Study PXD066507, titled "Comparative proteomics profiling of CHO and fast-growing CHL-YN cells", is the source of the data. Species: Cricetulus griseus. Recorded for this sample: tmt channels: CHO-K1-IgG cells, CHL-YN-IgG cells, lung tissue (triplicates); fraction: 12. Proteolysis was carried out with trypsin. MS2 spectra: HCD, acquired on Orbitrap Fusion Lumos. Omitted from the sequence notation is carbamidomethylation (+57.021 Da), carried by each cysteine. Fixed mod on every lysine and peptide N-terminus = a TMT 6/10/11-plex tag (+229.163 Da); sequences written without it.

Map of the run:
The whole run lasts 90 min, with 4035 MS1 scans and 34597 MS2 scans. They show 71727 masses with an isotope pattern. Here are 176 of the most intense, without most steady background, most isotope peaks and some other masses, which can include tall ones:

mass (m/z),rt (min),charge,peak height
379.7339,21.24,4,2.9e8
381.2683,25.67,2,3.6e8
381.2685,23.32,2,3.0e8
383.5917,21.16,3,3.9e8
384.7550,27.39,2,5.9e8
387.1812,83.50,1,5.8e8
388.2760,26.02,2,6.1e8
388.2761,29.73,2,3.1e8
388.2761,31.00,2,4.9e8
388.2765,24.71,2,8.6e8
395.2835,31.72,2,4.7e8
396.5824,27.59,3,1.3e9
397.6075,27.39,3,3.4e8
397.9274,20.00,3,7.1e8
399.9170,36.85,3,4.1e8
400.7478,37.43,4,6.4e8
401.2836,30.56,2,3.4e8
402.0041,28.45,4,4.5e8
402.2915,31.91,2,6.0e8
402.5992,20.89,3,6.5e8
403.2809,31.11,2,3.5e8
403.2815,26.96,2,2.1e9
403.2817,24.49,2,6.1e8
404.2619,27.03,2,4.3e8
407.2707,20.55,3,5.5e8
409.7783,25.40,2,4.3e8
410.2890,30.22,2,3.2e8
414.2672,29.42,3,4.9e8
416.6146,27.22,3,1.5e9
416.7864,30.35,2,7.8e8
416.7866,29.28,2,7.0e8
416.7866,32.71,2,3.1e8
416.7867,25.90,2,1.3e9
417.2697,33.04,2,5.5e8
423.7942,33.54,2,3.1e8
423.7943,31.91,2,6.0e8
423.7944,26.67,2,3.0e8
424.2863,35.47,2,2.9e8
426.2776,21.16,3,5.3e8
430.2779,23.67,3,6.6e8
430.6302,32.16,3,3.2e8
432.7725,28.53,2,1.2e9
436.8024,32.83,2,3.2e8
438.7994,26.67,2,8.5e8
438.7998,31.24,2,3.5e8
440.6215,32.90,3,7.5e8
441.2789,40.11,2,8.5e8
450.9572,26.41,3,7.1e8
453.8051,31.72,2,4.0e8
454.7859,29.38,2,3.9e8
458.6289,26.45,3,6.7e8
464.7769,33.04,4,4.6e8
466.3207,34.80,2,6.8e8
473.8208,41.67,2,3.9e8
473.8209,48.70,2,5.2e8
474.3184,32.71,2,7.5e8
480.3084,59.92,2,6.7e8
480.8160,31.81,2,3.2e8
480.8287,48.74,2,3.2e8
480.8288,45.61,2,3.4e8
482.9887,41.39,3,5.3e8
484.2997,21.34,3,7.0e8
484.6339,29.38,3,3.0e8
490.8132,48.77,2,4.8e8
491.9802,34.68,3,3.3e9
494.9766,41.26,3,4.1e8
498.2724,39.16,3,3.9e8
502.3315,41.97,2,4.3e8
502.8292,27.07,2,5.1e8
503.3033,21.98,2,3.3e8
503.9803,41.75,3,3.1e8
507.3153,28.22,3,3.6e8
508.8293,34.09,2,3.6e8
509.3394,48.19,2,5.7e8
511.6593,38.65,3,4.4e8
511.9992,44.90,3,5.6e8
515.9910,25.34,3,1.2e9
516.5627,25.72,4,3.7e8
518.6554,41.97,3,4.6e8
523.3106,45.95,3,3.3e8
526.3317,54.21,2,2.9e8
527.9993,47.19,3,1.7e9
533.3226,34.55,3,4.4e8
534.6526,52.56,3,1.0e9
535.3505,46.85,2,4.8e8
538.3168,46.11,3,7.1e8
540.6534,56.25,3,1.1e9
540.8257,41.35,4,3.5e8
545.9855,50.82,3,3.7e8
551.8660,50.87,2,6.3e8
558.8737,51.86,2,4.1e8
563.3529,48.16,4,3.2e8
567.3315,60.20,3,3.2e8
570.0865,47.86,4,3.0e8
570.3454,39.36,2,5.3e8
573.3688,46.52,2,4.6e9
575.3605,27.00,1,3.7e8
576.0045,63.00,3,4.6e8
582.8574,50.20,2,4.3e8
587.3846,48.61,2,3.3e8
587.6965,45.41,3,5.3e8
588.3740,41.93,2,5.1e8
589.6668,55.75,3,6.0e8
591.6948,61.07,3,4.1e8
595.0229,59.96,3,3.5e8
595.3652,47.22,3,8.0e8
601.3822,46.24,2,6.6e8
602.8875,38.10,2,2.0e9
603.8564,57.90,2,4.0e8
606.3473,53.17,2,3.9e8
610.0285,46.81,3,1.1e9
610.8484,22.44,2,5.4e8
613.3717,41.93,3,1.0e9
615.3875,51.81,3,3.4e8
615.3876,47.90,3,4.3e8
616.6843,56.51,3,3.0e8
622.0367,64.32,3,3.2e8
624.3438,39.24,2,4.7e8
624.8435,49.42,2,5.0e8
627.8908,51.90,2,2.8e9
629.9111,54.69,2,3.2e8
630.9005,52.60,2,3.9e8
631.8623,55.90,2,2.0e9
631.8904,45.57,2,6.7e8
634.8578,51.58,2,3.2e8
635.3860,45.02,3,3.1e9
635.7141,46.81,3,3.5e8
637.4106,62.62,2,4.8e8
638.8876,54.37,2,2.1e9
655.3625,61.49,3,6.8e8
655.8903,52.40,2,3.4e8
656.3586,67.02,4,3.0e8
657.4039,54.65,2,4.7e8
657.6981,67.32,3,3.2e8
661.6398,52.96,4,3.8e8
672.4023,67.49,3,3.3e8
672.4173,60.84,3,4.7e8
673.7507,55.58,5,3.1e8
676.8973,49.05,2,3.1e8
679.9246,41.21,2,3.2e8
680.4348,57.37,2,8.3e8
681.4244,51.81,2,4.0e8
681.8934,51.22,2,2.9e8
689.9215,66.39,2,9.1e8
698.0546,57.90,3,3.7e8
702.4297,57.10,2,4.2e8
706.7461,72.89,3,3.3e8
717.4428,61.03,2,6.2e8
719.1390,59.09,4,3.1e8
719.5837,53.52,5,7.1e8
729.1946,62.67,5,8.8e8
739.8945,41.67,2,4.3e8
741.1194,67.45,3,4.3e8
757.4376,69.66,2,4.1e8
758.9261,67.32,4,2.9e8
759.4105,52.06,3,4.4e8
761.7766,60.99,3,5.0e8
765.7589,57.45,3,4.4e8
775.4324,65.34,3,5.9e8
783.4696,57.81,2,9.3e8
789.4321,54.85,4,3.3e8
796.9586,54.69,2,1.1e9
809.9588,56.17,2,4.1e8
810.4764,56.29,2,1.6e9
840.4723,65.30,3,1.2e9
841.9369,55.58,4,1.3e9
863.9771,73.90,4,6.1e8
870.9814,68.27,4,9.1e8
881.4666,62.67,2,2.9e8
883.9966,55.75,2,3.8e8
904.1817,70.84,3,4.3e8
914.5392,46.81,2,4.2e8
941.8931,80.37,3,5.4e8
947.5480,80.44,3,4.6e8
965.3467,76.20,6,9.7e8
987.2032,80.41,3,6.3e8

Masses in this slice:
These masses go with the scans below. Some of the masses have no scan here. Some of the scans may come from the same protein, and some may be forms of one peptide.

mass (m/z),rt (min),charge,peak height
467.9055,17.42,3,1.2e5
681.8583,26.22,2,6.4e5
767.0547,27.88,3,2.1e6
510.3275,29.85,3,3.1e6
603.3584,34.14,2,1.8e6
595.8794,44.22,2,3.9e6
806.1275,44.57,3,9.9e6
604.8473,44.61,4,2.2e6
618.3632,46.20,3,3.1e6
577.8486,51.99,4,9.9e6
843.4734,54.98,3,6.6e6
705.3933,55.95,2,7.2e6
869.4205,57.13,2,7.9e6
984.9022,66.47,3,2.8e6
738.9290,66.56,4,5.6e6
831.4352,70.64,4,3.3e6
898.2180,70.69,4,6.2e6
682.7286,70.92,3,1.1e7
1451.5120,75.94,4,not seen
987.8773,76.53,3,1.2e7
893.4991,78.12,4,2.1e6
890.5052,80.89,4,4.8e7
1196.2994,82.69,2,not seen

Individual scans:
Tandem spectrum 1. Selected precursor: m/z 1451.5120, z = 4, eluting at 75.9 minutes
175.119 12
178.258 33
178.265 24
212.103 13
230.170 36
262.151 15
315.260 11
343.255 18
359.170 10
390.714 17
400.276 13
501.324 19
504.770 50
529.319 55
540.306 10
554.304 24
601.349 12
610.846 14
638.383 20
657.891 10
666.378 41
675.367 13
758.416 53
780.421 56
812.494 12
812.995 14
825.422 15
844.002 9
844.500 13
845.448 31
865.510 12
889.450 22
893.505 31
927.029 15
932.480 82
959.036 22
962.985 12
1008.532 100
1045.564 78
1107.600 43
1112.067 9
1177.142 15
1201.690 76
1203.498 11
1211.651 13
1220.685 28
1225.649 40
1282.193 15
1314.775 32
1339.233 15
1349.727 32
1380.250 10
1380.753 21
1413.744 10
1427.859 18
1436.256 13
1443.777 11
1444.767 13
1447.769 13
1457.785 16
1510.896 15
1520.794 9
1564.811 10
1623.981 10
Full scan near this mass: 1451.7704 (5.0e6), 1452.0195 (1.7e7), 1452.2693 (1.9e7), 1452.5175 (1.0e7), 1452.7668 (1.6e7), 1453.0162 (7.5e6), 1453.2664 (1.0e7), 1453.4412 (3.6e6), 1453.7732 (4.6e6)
Call: not identified

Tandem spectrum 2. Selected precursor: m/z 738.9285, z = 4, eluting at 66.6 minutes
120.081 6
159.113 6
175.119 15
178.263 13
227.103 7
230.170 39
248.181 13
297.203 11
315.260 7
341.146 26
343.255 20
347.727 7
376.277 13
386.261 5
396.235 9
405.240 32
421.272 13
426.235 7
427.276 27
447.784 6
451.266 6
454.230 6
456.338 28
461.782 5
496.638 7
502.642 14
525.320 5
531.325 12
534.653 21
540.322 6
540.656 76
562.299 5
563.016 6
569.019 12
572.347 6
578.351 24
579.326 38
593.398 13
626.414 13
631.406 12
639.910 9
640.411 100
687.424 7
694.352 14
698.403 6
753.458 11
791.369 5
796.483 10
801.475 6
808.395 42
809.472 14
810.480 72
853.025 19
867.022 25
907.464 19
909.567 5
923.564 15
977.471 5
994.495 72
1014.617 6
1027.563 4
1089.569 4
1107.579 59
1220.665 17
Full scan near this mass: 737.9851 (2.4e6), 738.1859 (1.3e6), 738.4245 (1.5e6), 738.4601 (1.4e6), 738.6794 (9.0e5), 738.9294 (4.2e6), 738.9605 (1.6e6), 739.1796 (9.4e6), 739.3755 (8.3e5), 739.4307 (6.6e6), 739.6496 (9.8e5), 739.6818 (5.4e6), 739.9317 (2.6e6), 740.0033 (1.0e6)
Call: IIHTDIKPENILLSVNDQYIR
How sure: 99%
Annotation: y1 = 175.12, internal PE = 227.10, whole tag = 230.17, b3++ = 297.20, a1 = 315.26, internal PEN = 341.15, b1 = 343.26, b4++ = 347.73, b5-H2O++ = 396.24, b5++ = 405.24, b7+++ = 427.28, y3 = 451.27, internal PENI = 454.23, b2 = 456.34, b6++ = 461.78, b9+++ = 502.64, b10+++ = 540.66, y4-NH3 = 562.30, b11+++ = 578.35, y4 = 579.33, b3 = 593.40, b7-H2O++ = 631.41, b7++ = 640.41, internal TDIK = 687.42, y5 = 694.35, internal KPEN = 698.40, b9++ = 753.46, y6-NH3 = 791.37, b10-H2O++ = 801.48, y6 = 808.40, b5 = 809.47, b10++ = 810.48, b11++ = 867.02, y7 = 907.46, b12++ = 923.56, y8-NH3 = 977.47, y8 = 994.50, b14-H2O++ = 1014.62, y9-H2O = 1089.57, y9 = 1107.58, y10 = 1220.67

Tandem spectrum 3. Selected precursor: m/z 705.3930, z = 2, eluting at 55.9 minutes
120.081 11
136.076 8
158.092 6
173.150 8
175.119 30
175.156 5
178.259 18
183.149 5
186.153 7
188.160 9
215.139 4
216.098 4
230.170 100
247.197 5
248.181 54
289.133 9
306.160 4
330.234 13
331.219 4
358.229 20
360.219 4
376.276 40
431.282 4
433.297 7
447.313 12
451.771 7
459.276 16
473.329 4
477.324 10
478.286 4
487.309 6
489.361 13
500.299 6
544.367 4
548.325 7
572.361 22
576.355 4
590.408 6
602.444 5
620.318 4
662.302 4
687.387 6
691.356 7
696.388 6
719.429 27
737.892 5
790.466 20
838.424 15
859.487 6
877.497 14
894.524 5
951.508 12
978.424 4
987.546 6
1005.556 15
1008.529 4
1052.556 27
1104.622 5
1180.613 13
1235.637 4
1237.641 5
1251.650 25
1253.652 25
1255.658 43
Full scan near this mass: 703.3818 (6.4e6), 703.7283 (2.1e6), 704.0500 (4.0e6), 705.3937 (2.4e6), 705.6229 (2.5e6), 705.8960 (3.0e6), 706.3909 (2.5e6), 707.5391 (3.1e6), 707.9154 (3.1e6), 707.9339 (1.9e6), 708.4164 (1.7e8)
Call: QTLFASQVMR
How sure: 99%
Annotation: F immonium = 120.08, y1-NH3 = 158.09, y1 = 175.12, whole tag = 230.17, y2-NH3 = 289.13, y2 = 306.16, a1 = 330.23, b1 = 358.23, a2 = 431.28, b2 = 459.28, a3 = 544.37, b3 = 572.36, y5 = 620.32, y6 = 691.36, p-H2O++ = 696.39, b4 = 719.43, b5 = 790.47, y7 = 838.42, b6-H2O = 859.49, b6 = 877.50, y8 = 951.51, b7-H2O = 987.55, b7 = 1005.56, y9 = 1052.56, b8 = 1104.62

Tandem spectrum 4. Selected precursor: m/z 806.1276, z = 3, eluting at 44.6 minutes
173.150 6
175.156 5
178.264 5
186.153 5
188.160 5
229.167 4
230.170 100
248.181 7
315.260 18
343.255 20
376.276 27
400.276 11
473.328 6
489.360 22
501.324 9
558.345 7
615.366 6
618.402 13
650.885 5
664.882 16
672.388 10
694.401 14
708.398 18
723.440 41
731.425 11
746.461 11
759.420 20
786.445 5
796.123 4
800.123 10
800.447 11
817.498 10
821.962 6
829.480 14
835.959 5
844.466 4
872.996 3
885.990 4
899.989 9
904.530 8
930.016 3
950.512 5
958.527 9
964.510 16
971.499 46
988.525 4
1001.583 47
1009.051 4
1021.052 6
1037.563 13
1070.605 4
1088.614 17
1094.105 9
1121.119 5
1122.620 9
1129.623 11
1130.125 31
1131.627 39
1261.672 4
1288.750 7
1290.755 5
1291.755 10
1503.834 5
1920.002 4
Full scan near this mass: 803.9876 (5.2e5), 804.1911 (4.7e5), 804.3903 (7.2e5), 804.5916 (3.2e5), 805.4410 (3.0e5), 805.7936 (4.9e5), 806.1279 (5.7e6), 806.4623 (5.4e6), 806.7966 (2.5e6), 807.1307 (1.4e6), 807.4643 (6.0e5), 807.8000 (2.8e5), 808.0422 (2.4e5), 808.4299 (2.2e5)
Call: LGTGGGSPDKSPSAQELK
How sure: 99%
Annotation: whole tag = 230.17, a1 = 315.26, b1 = 343.26, y1 = 376.28, b2 = 400.28, a3 = 473.33, y2 = 489.36, b3 = 501.32, b4 = 558.35, b5 = 615.37, y3 = 618.40, b10++ = 664.88, b6 = 672.39, b11++ = 708.40, y9++ = 723.44, a7 = 731.43, y4 = 746.46, b7 = 759.42, p-H2O+++ = 800.12, b13++ = 800.45, y5 = 817.50, y11++ = 829.48, b14++ = 835.96, y12++ = 873.00, b15++ = 899.99, y6 = 904.53, y14++ = 930.02, y15++ = 958.53, b16++ = 964.51, b9 = 971.50, y7 = 1001.58, y16++ = 1009.05, b17++ = 1021.05, y17++ = 1037.56, y8-H2O = 1070.61, y8 = 1088.61

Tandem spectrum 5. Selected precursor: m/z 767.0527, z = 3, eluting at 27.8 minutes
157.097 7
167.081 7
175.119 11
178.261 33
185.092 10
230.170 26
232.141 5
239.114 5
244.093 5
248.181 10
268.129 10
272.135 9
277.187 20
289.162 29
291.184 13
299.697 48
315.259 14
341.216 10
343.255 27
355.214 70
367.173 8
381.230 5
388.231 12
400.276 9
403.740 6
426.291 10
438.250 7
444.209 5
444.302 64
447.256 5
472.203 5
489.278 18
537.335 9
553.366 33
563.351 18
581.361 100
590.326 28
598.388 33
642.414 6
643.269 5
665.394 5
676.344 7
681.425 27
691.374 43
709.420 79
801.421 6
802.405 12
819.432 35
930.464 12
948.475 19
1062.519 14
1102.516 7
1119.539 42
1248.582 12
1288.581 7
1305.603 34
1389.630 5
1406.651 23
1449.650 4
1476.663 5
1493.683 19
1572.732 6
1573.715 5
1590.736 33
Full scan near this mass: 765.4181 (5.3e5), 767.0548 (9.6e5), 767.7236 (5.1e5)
Call: ITHQPSTGEGNEQTTTVGGR
How sure: 99%
Annotation: internal VG = 157.10, internal PS-H2O = 167.08, y1 = 175.12, internal PS = 185.09, whole tag = 230.17, y2 = 232.14, internal TH = 239.11, internal NE = 244.09, y3-NH3 = 272.14, y3 = 289.16, b3++ = 291.18, a1 = 315.26, b1 = 343.26, b4++ = 355.21, internal THQ = 367.17, y4 = 388.23, b5++ = 403.74, b2-H2O = 426.29, b6-H2O++ = 438.25, b2 = 444.30, b6++ = 447.26, internal PSTGE = 472.20, y5 = 489.28, a3 = 553.37, b3-H2O = 563.35, b3 = 581.36, y6 = 590.33, b11++ = 676.34, a4 = 681.43, y7 = 691.37, b4 = 709.42, y8-H2O = 801.42, y8-NH3 = 802.41, y8 = 819.43, y9-H2O = 930.46, y9 = 948.48, y10 = 1062.52, y11-NH3 = 1102.52, y11 = 1119.54, y12 = 1248.58, y13-NH3 = 1288.58, y13 = 1305.60, y14-NH3 = 1389.63, y14 = 1406.65, y15-NH3 = 1476.66, y15 = 1493.68, y16-H2O = 1572.73, y16-NH3 = 1573.72, y16 = 1590.74

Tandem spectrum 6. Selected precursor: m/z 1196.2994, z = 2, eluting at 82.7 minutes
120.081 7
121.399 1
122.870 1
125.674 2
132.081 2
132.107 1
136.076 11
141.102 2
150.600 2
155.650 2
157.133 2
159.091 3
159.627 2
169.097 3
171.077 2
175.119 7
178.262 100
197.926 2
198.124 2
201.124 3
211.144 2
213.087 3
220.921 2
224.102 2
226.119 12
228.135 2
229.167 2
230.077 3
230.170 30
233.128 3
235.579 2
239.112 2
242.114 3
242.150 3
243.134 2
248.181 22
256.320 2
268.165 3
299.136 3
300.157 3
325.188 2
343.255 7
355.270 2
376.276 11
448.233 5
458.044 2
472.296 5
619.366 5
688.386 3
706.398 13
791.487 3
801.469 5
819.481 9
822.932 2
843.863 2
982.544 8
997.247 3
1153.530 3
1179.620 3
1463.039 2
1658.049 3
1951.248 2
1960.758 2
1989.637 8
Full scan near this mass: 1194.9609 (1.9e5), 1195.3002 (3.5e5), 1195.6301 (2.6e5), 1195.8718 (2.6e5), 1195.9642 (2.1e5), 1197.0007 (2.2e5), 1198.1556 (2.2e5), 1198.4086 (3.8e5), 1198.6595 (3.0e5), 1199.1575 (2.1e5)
Call: not identified

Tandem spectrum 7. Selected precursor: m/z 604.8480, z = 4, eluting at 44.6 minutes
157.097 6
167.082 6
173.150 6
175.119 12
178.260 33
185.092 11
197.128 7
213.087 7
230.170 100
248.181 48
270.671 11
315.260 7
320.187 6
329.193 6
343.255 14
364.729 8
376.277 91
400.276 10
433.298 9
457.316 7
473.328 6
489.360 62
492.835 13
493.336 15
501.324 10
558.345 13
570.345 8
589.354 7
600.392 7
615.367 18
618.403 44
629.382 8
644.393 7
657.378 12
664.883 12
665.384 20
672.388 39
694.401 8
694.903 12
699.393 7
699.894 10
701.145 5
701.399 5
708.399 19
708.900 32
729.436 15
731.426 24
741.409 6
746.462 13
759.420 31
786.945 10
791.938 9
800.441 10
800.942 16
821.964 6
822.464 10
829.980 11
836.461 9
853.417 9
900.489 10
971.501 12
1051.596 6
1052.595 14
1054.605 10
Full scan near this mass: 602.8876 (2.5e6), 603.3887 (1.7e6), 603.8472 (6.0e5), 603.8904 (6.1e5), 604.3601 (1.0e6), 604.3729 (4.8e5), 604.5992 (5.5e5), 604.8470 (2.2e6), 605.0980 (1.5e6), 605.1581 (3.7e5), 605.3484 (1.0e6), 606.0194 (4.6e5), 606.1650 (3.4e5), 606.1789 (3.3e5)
Same neutral mass as scan 4, in a different charge state and at about the same time. The peaks in common include scan 4's b9, b10++, b11++, b13++, y1, y2, y3 and y4.
Call: LGTGGGSPDKSPSAQELK
How sure: 99%
Annotation: internal SP-CO = 157.10, internal SP-H2O = 167.08, internal SP = 185.09, internal PD = 213.09, whole tag = 230.17, a1 = 315.26, b1 = 343.26, y4-H2O++ = 364.73, y1 = 376.28, b2 = 400.28, a3 = 473.33, y2 = 489.36, b3 = 501.32, b4 = 558.35, internal PDK = 570.35, y3-H2O = 600.39, b5 = 615.37, y3 = 618.40, internal KSPS = 629.38, a6 = 644.39, internal SPDK = 657.38, b10++ = 664.88, b10++ 13C = 665.38, b6 = 672.39, b11-H2O++ = 699.39, b11-H2O++ 13C = 699.89, b11++ = 708.40, b11++ 13C = 708.90, y4-NH3 = 729.44, a7 = 731.43, b7-H2O = 741.41, y4 = 746.46, b7 = 759.42, b13++ = 800.44, b13++ 13C = 800.94, b9 = 971.50

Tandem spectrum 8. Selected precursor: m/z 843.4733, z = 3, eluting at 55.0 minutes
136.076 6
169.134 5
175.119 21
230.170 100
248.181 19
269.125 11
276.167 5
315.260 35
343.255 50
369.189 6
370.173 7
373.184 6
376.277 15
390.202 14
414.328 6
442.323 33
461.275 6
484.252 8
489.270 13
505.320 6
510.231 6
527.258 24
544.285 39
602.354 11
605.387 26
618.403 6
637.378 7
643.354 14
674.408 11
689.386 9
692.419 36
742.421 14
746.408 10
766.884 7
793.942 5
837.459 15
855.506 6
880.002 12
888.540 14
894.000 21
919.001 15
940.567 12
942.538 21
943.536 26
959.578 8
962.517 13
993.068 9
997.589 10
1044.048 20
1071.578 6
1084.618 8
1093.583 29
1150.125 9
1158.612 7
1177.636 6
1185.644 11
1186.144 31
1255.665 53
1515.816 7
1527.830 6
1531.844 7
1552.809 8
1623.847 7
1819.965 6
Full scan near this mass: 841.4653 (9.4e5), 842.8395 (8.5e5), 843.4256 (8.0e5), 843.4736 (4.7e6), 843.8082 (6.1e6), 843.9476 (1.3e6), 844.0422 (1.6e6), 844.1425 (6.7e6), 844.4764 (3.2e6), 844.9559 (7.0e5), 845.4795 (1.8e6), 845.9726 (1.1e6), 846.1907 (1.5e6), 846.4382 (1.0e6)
Call: IVYSPVAGTRPSESIVVPGNTR
How sure: 99%
Annotation: Y immonium = 136.08, y1 = 175.12, whole tag = 230.17, internal PGN = 269.13, y2 = 276.17, a1 = 315.26, b1 = 343.26, internal PGNT = 370.17, y3-NH3 = 373.18, a2 = 414.33, b2 = 442.32, y5-NH3 = 527.26, y5 = 544.29, b3 = 605.39, b10++ = 637.38, y6 = 643.35, b4-H2O = 674.41, b4 = 692.42, y7 = 742.42, b13++ = 793.94, b14++ = 837.46, y8 = 855.51, b6 = 888.54, b15++ = 894.00, y18++ = 919.00, y9 = 942.54, b16++ = 943.54, b7 = 959.58, y19++ = 962.52, b17++ = 993.07, y20++ = 1044.05, y10 = 1071.58, y21++ = 1093.58, y11 = 1158.61, y12 = 1255.67, y15-NH3 = 1552.81, y16-NH3 = 1623.85, y18-NH3 = 1819.97

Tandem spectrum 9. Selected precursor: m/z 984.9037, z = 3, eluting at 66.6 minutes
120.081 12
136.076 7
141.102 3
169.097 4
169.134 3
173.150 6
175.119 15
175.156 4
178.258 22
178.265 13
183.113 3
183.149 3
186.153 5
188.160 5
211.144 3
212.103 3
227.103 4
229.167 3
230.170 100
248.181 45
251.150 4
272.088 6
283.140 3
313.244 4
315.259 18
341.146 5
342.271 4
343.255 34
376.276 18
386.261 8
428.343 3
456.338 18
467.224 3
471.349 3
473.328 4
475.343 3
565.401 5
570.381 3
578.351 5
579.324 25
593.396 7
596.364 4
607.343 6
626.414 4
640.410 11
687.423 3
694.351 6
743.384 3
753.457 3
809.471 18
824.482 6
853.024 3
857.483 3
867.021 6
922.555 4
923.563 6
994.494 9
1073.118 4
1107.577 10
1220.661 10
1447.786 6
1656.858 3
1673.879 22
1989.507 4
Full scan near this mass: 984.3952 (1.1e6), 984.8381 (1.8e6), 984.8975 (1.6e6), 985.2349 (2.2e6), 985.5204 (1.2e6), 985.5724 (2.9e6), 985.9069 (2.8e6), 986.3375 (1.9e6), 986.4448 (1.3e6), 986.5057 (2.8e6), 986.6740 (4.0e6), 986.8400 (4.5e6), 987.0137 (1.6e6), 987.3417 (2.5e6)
Same neutral mass as scan 2, at another charge and at about the same time. Recurring here: scan 2's b11++, b12++, y1, y4, y5, y8, y9 and y10.
Call: IIHTDIKPENILLSVNDQYIR
How sure: 99%
Annotation: Y immonium = 136.08, y1 = 175.12, internal PE = 227.10, whole tag = 230.17, internal IH = 251.15, a1 = 315.26, internal PEN = 341.15, b1 = 343.26, a2 = 428.34, b2 = 456.34, internal IHTD = 467.22, internal IK = 471.35, a3 = 565.40, y4 = 579.32, b3 = 593.40, b7++ = 640.41, internal TDIK = 687.42, y5 = 694.35, b9++ = 753.46, b5 = 809.47, b11++ = 867.02, b6 = 922.56, b12++ = 923.56, y8 = 994.49, y9 = 1107.58, y10 = 1220.66, y12 = 1447.79, y14-NH3 = 1656.86, y14 = 1673.88

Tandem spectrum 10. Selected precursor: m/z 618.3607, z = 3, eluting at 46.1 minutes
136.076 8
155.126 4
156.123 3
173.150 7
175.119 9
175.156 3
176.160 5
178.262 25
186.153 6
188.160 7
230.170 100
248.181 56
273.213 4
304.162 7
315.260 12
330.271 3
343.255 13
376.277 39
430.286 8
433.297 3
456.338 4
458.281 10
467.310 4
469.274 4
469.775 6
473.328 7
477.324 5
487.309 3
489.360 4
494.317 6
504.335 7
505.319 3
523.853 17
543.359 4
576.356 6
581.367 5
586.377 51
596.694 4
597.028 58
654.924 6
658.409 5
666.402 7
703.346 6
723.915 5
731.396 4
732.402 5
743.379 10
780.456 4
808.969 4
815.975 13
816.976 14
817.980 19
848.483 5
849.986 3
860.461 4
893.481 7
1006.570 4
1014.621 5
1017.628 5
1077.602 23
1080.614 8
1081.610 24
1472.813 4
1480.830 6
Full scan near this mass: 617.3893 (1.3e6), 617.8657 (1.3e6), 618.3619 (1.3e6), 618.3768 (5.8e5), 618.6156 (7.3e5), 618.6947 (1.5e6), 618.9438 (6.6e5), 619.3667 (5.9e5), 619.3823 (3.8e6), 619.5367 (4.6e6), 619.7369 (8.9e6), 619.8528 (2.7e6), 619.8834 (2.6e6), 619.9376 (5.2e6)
Call: LDM(ox)SDLKAEK
How sure: 99%
Annotation: whole tag = 230.17, a1 = 315.26, b1 = 343.26, y1 = 376.28, a2 = 430.29, b2 = 458.28, y4++ = 467.31, y2-H2O = 487.31, y2 = 505.32, y5++ = 523.85, y3 = 576.36, y6++ = 581.37, p-CH4SO+++ = 597.03, b5-CH4SO = 743.38

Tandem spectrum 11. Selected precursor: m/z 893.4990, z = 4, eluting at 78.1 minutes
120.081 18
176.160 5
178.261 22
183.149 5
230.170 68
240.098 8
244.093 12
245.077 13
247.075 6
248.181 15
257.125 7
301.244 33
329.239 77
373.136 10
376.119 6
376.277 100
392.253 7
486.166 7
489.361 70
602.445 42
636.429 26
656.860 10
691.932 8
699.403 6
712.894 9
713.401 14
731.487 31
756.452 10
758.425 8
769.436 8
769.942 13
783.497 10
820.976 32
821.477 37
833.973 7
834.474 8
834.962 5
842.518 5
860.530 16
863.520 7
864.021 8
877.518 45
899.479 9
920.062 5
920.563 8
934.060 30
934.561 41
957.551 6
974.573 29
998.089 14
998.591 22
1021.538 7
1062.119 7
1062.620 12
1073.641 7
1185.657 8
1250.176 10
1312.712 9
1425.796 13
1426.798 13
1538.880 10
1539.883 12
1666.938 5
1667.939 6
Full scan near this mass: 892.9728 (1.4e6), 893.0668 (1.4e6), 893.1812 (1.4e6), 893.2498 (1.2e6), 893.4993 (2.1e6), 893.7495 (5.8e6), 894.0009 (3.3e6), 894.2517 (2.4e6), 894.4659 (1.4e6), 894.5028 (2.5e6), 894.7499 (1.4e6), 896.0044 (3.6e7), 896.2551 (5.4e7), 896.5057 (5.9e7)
Call: VPPIFAGNKEELIQQMDEVNEELIK
How sure: 99%
Annotation: F immonium = 120.08, whole tag = 230.17, internal NE = 244.09, internal DE = 245.08, internal MD = 247.08, internal QQ = 257.13, a1 = 301.24, b1 = 329.24, internal NEE = 373.14, internal MDE = 376.12, y1 = 376.28, y2 = 489.36, y3 = 602.45, b4 = 636.43, b9++ = 691.93, y4 = 731.49, b10++ = 756.45, b5 = 783.50, b11++ = 820.98, b11++ 13C = 821.48, y5-H2O = 842.52, y5 = 860.53, b12++ = 877.52, b13++ = 934.06, b13++ 13C = 934.56, y6-NH3 = 957.55, y6 = 974.57, b14++ = 998.09, b14++ 13C = 998.59, y15-H2O++ = 1021.54, b15++ = 1062.12, b15++ 13C = 1062.62, y7 = 1073.64, y8-NH3 = 1185.66

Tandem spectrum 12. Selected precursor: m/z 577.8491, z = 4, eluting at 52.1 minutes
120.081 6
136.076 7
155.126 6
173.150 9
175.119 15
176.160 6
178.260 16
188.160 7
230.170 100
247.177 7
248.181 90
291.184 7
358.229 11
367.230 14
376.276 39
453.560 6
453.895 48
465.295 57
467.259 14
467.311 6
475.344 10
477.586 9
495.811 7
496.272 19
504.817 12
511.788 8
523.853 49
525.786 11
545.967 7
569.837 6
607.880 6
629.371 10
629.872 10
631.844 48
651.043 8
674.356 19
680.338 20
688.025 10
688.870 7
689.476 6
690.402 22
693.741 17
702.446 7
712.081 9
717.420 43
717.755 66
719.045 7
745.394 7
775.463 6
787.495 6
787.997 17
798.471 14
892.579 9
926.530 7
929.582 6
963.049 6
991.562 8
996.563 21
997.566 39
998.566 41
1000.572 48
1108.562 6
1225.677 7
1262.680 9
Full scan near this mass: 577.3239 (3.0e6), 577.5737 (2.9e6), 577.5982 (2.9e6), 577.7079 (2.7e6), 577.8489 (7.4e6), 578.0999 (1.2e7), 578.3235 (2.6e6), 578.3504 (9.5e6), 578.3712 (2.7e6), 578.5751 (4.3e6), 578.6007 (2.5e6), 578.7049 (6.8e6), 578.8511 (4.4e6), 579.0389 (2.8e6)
Against scan 10, the neutral mass is about 455.31 Da heavier. Shared peaks include that scan's y1, y4++ and y5++.
Call: GGKLDMSDLKAEK
How sure: 90%
Annotation: whole tag = 230.17, y1 = 376.28, b5++ = 465.30, y4++ = 467.31, y5++ = 523.85, b8++ = 631.84, y8++ = 690.40, b5 = 929.58, b8 = 1262.68

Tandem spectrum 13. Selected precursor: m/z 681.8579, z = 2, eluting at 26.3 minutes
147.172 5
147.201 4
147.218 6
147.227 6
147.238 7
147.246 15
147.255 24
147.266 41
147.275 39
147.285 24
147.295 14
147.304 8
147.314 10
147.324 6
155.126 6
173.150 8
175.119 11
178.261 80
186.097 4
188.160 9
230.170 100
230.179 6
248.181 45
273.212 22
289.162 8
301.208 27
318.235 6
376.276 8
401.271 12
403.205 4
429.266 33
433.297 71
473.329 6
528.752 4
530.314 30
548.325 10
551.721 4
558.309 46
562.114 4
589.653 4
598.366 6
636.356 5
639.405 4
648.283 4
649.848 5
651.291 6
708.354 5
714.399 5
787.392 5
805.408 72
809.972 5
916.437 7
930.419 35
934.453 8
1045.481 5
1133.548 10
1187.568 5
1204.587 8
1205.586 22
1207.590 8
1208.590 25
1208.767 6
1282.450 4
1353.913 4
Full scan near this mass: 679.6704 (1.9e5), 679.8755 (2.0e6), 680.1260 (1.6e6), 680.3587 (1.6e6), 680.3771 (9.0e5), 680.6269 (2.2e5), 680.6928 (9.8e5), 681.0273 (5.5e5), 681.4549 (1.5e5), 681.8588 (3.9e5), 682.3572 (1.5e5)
Call: AQEPCDGK
How sure: 99%
Annotation: whole tag = 230.17, a1 = 273.21, b1 = 301.21, y1 = 376.28, a2 = 401.27, y5++ = 403.21, b2 = 429.27, y2 = 433.30, a3 = 530.31, y3 = 548.33, b3 = 558.31, y4 = 708.35, y5-H2O = 787.39, y5 = 805.41, y6-H2O = 916.44, b6 = 930.42, y6 = 934.45, y7-NH3 = 1045.48

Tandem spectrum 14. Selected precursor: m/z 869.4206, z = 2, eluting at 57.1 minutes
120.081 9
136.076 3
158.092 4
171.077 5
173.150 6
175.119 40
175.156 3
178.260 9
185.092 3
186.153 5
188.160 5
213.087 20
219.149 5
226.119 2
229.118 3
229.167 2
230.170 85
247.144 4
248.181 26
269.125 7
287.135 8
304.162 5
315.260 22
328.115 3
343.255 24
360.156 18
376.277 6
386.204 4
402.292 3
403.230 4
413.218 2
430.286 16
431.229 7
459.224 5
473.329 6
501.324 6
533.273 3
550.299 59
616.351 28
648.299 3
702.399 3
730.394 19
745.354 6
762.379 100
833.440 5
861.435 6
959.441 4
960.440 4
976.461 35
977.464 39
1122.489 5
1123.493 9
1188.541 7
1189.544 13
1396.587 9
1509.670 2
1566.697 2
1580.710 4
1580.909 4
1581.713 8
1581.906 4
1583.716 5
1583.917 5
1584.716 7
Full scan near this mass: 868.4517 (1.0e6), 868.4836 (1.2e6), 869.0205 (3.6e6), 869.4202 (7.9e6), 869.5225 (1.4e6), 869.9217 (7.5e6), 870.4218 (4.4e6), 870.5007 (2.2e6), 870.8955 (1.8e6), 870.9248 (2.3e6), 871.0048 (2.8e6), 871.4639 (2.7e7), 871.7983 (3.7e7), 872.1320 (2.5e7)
Call: LSADNMDPDFVER
How sure: 99%
Annotation: F immonium = 120.08, y1-NH3 = 158.09, y1 = 175.12, internal DP-CO = 185.09, internal DP = 213.09, internal FV-CO = 219.15, internal VE = 229.12, whole tag = 230.17, internal FV = 247.14, y2-NH3 = 287.14, y2 = 304.16, a1 = 315.26, internal DPD = 328.12, b1 = 343.26, internal PDF = 360.16, y3-NH3 = 386.20, a2 = 402.29, y3 = 403.23, b2 = 430.29, internal PDFV = 459.22, a3 = 473.33, b3 = 501.32, y4-NH3 = 533.27, y4 = 550.30, b4 = 616.35, y5-NH3 = 648.30, a5 = 702.40, b5 = 730.39, y6-NH3 = 745.35, y6 = 762.38, a6 = 833.44, b6 = 861.44, b7-NH3 = 959.44, b7-NH3 13C = 960.44, b7 = 976.46, b7 13C = 977.46, y9 = 1122.49, b9 = 1188.54

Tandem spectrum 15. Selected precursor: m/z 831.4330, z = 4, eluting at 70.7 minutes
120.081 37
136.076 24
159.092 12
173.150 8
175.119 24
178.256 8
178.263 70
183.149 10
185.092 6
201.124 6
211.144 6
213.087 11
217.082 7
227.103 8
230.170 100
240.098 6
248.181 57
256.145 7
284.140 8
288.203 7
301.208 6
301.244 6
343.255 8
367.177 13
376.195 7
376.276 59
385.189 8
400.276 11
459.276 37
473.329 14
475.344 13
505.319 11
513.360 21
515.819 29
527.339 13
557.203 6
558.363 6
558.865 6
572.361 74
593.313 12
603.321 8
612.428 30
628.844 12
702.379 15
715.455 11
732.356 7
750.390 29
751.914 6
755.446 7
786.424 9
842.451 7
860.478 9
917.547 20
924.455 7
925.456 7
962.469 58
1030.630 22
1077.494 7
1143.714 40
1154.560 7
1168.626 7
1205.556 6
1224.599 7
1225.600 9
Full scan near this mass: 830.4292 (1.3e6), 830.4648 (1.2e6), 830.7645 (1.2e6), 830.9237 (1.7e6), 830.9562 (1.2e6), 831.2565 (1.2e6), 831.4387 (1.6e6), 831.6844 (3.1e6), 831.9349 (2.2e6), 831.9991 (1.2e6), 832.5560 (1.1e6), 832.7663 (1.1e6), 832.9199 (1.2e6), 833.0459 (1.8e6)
Call: KASGDLIPWTVSEQFQDPDFGGLSGGR
How sure: 90%
Annotation: F immonium = 120.08, W immonium = 159.09, y1 = 175.12, whole tag = 230.17, internal PWT-H2O = 367.18, y4 = 376.20, internal PWT = 385.19, b5++ = 459.28, b6++ = 515.82, b7++ = 572.36, y7 = 603.32, y8 = 750.39, b10-H2O++ = 755.45, b5 = 917.55, y10 = 962.47, b6 = 1030.63, y11 = 1077.49, b7 = 1143.71, y12 = 1205.56

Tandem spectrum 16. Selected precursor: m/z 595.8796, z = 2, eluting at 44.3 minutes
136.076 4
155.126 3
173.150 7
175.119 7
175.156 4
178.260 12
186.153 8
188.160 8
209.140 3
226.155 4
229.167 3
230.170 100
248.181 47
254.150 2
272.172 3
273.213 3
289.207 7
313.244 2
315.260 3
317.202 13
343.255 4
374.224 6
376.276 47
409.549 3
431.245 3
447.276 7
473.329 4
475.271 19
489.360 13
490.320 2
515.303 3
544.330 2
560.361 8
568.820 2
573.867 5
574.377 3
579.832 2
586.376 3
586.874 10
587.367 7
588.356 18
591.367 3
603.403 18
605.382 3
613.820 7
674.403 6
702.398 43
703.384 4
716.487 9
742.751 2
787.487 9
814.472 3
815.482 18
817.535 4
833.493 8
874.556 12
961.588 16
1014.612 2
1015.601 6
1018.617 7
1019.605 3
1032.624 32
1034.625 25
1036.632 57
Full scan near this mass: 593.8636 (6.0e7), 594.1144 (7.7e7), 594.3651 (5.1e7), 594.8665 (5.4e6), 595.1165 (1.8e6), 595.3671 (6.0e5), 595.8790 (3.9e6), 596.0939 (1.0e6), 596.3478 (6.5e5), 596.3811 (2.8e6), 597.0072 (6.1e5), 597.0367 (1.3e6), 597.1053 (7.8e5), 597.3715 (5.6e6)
Call: SGTLNIK
How sure: 99%
Annotation: whole tag = 230.17, a1 = 289.21, b1 = 317.20, b2 = 374.22, y1 = 376.28, a3 = 447.28, b3 = 475.27, y2 = 489.36, a4 = 560.36, y3-NH3 = 586.38, p-H2O++ = 586.87, p-NH3++ = 587.37, b4 = 588.36, y3 = 603.40, a5 = 674.40, b5 = 702.40, y4 = 716.49, a6 = 787.49, b6 = 815.48, y5 = 817.54, y6 = 874.56

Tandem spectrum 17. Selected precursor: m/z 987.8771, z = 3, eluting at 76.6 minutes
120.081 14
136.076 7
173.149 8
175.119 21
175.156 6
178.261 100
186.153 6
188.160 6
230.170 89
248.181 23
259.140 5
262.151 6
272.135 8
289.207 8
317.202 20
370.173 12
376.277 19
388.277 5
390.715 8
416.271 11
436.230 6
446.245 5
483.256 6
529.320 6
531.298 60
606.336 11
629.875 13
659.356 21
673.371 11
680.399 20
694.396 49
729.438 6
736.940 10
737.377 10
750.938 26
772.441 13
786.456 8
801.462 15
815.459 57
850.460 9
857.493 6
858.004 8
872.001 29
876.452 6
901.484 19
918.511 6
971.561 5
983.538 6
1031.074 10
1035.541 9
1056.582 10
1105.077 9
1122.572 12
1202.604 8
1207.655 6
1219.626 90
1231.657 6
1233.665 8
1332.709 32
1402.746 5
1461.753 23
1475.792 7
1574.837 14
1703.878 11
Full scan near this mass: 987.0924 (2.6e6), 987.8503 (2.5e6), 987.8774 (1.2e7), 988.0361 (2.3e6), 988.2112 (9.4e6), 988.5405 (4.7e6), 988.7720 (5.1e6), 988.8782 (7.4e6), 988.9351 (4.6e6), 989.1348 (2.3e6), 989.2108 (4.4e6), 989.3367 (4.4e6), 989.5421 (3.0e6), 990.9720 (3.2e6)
Call: SVDQLEKEIELPSGQLMGLFNR
How sure: 99%
Annotation: F immonium = 120.08, y1 = 175.12, whole tag = 230.17, y2-NH3 = 272.14, a1 = 289.21, b1 = 317.20, internal PSGQ = 370.17, a2 = 388.28, b2 = 416.27, y3 = 436.23, internal PSGQL = 483.26, b3 = 531.30, y5 = 606.34, b7++ = 629.88, b4 = 659.36, b8++ = 694.40, internal LEKE = 729.44, y6 = 737.38, b9++ = 750.94, b5 = 772.44, b10++ = 815.46, y7 = 850.46, b11++ = 872.00, b6 = 901.48, y16++ = 1031.07, y9 = 1035.54, b15++ = 1056.58, y10 = 1122.57, y11-NH3 = 1202.60, y19-NH3++ = 1207.66, y11 = 1219.63, y12 = 1332.71, y13 = 1461.75, y14 = 1574.84, y15 = 1703.88

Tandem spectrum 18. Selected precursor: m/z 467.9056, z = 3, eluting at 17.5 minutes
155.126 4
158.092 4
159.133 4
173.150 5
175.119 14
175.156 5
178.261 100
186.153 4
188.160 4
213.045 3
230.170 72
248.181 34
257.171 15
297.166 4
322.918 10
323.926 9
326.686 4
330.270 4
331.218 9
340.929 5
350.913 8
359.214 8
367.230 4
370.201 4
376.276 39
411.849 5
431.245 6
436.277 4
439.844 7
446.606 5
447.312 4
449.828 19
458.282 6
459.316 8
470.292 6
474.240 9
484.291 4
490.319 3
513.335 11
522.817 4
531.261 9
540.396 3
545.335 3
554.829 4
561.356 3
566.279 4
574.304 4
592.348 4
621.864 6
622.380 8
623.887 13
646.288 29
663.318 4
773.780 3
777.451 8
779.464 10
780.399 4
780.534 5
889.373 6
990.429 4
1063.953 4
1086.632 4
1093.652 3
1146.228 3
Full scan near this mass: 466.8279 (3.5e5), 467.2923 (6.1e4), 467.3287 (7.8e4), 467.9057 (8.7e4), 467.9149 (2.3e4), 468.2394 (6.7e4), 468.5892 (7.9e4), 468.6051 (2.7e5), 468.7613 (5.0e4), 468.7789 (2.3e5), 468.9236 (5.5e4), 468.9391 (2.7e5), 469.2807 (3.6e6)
Call: EDGDQDHK
How sure: 98%
Annotation: whole tag = 230.17, y2++ = 257.17, a1 = 331.22, b1 = 359.21, y4-NH3++ = 370.20, y1 = 376.28, b2 = 474.24, y2 = 513.34, b3 = 531.26, b4 = 646.29, b6 = 889.37

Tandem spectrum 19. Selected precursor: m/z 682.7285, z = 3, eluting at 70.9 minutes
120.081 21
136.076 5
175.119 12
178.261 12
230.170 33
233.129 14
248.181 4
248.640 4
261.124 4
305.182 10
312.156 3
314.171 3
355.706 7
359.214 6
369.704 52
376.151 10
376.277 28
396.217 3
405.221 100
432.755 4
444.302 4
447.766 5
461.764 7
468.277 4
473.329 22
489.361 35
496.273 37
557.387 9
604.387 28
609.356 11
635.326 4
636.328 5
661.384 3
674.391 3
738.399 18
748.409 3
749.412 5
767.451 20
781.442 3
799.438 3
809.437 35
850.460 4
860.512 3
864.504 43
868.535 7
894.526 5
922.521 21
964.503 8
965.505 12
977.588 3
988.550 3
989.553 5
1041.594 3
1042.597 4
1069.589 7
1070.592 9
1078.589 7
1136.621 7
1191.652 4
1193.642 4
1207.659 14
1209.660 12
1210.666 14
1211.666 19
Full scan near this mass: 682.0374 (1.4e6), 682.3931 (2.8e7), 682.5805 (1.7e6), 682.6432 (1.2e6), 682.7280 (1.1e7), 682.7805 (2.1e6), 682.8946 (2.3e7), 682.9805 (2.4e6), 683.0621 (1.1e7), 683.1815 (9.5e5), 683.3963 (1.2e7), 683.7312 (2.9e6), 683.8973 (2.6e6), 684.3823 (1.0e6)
Call: EHLEALFLPYDLK
How sure: 99%
Annotation: F immonium = 120.08, Y immonium = 136.08, whole tag = 230.17, internal PY-CO = 233.13, b2++ = 248.64, internal PY = 261.12, b3++ = 305.18, internal LEA = 314.17, b1 = 359.21, b4++ = 369.70, internal PYD = 376.15, y1 = 376.28, b5-H2O++ = 396.22, b5++ = 405.22, y5++ = 432.76, b6++ = 461.76, a2 = 468.28, y2 = 489.36, b2 = 496.27, y3 = 604.39, b3 = 609.36, b4 = 738.40, y4 = 767.45, a5 = 781.44, b5 = 809.44, y5 = 864.50, a6 = 894.53, b6 = 922.52, y6 = 977.59, a7 = 1041.59, a7 13C = 1042.60, b7 = 1069.59, b7 13C = 1070.59

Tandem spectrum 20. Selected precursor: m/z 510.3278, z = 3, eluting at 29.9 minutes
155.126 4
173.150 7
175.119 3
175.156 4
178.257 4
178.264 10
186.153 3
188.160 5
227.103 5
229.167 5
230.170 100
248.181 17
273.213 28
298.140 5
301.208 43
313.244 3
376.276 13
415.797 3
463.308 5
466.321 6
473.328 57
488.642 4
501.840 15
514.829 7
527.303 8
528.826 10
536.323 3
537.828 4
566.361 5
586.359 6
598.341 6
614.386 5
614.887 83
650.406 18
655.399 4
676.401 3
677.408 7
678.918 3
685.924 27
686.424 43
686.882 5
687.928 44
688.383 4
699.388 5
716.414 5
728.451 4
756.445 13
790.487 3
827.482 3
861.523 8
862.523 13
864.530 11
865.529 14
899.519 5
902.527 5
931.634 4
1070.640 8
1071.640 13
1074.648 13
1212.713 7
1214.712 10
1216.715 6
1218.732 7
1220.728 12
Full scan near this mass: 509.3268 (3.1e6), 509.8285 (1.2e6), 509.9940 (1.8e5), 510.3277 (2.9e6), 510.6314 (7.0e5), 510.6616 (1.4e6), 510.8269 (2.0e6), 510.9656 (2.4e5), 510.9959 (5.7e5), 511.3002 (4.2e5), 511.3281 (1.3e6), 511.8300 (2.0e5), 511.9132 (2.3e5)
Call: APEATKPK
How sure: 99%
Annotation: whole tag = 230.17, a1 = 273.21, internal PEA = 298.14, b1 = 301.21, y1 = 376.28, y3++ = 415.80, y4++ = 466.32, y2 = 473.33, y5++ = 501.84, b3 = 527.30, b6++ = 528.83, y6++ = 566.36, b4 = 598.34, y7++ = 614.89, b5 = 699.39, internal PEATK = 756.45, y4 = 931.63

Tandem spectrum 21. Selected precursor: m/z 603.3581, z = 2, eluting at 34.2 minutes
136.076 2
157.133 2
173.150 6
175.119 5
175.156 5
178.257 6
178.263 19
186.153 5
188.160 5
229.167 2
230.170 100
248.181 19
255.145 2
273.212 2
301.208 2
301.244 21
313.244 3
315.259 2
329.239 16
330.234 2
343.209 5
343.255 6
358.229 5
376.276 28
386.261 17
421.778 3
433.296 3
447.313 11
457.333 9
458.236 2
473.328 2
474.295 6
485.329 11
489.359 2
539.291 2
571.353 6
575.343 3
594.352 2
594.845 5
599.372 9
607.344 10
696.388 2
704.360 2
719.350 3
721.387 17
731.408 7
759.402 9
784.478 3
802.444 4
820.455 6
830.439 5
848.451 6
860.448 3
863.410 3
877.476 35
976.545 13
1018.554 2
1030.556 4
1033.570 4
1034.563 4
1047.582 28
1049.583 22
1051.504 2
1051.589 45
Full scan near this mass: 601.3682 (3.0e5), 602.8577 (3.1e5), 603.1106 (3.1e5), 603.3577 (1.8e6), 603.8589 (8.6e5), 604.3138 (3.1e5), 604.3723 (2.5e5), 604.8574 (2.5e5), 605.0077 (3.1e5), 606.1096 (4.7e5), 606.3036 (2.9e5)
Call: VGVNCAK
How sure: 99%
Annotation: whole tag = 230.17, a1 = 301.24, b1 = 329.24, y1 = 376.28, b2 = 386.26, y2 = 447.31, a3 = 457.33, b3 = 485.33, p-H2O++ = 594.35, p-NH3++ = 594.85, b4 = 599.37, y3 = 607.34, y4-NH3 = 704.36, y4 = 721.39, a5 = 731.41, b5 = 759.40, a6 = 802.44, y5 = 820.46, b6 = 830.44, y6-NH3 = 860.45, y6 = 877.48

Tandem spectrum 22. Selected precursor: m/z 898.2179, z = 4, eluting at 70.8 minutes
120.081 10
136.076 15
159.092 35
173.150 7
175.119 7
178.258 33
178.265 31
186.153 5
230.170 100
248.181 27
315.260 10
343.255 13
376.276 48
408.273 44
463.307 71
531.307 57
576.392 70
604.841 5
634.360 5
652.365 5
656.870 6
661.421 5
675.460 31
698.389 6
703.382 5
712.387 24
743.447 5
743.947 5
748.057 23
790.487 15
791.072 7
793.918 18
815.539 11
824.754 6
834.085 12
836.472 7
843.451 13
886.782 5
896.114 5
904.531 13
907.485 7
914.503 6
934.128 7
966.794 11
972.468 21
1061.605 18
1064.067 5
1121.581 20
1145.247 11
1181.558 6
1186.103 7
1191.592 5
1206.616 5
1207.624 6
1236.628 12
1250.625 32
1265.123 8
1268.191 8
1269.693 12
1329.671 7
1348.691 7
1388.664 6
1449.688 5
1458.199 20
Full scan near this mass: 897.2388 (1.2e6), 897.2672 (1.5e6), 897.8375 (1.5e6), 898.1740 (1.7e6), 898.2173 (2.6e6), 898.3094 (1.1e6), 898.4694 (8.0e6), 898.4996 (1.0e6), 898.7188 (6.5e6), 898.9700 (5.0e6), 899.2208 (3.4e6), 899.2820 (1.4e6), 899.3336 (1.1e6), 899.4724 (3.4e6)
Call: LKDMDFSQYVIRGDDEEWNDVLSK
How sure: 99%
Annotation: F immonium = 120.08, Y immonium = 136.08, W immonium = 159.09, whole tag = 230.17, a1 = 315.26, b1 = 343.26, y1 = 376.28, b3++ = 408.27, y2 = 463.31, b5++ = 531.31, y3 = 576.39, b6++ = 604.84, b12+++ = 652.37, y4 = 675.46, b8-H2O++ = 703.38, b8++ = 712.39, b15+++ = 748.06, y5 = 790.49, b16+++ = 791.07, b9++ = 793.92, b3 = 815.54, b17+++ = 834.09, b10++ = 843.45, b18+++ = 896.11, y6 = 904.53, b19+++ = 934.13, b20+++ = 972.47, b5 = 1061.61, b14++ = 1064.07, b15++ = 1121.58, b16++ = 1186.10, y18++ = 1191.59, b17++ = 1250.63, y19++ = 1265.12, y9 = 1348.69, b20-NH3++ = 1449.69, b20++ = 1458.20

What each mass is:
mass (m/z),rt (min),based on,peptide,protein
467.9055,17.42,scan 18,EDGDQDHK,Spg11
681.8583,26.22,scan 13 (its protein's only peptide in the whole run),AQEPCDGK,Abcc4 (rests on one peptide)
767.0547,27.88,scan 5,ITHQPSTGEGNEQTTTVGGR,Collagen alpha-1(XII) chain (A0A061I412)
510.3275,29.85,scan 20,APEATKPK,Collagen alpha-1(XII) chain (A0A061I412)
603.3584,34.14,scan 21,VGVNCAK,Oxysterol-binding protein (G3GSN1)
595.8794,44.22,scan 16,SGTLNIK,Nat10
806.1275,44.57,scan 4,LGTGGGSPDKSPSAQELK,E3 ubiquitin-protein ligase CHIP (A0A8C2MRQ3)
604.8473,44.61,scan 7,LGTGGGSPDKSPSAQELK,E3 ubiquitin-protein ligase CHIP (A0A8C2MRQ3)
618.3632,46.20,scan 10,LDM(ox)SDLKAEK,Acyl-CoA desaturase-like protein (A0A061IE97)
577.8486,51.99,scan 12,GGKLDMSDLKAEK,Acyl-CoA desaturase-like protein (A0A061IE97)
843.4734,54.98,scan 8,IVYSPVAGTRPSESIVVPGNTR,Collagen alpha-1(XII) chain (A0A061I412)
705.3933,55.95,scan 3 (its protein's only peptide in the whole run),QTLFASQVMR,Nt5c2 (rests on one peptide)
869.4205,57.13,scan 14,LSADNMDPDFVER,Oxysterol-binding protein (G3GSN1)
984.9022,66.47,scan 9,IIHTDIKPENILLSVNDQYIR,Srpk1
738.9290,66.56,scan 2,IIHTDIKPENILLSVNDQYIR,Srpk1
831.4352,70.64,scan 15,KASGDLIPWTVSEQFQDPDFGGLSGGR,Nat10
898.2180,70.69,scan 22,LKDMDFSQYVIRGDDEEWNDVLSK,Nat10
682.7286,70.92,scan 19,EHLEALFLPYDLK,Nat10
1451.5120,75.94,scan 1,no label,-
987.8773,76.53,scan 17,SVDQLEKEIELPSGQLMGLFNR,Nat10
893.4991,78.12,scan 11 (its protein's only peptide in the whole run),VPPIFAGNKEELIQQMDEVNEELIK,Epidermal growth factor receptor kinase substrate 8-like protein 2 (A0A061I978) (rests on one peptide)
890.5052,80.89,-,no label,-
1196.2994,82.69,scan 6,no label,-

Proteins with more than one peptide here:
- Scans 5, 8 and 20: 3 peptides of Collagen alpha-1(XII) chain (H671_4g11986, A0A061I412). These scans cover residues 1573-1580, 1868-1887 and 2049-2070 of its 3201 residues.
- Scans 10 and 12: 2 peptides of Acyl-CoA desaturase-like protein (H671_3g8866, A0A061IE97). These scans cover residues 197-209 of its 359 residues.
- Scans 14 and 21: 2 peptides of Oxysterol-binding protein (I79_000648, G3GSN1). These scans cover residues 539-545 and 711-723 of its 989 residues.
- Scans 15, 16, 17, 19 and 22: 5 peptides of RNA cytidine acetyltransferase (Nat10, G3GYY4). These scans cover residues 82-88, 599-625, 811-823, 876-897 and 955-978 of its 1025 residues.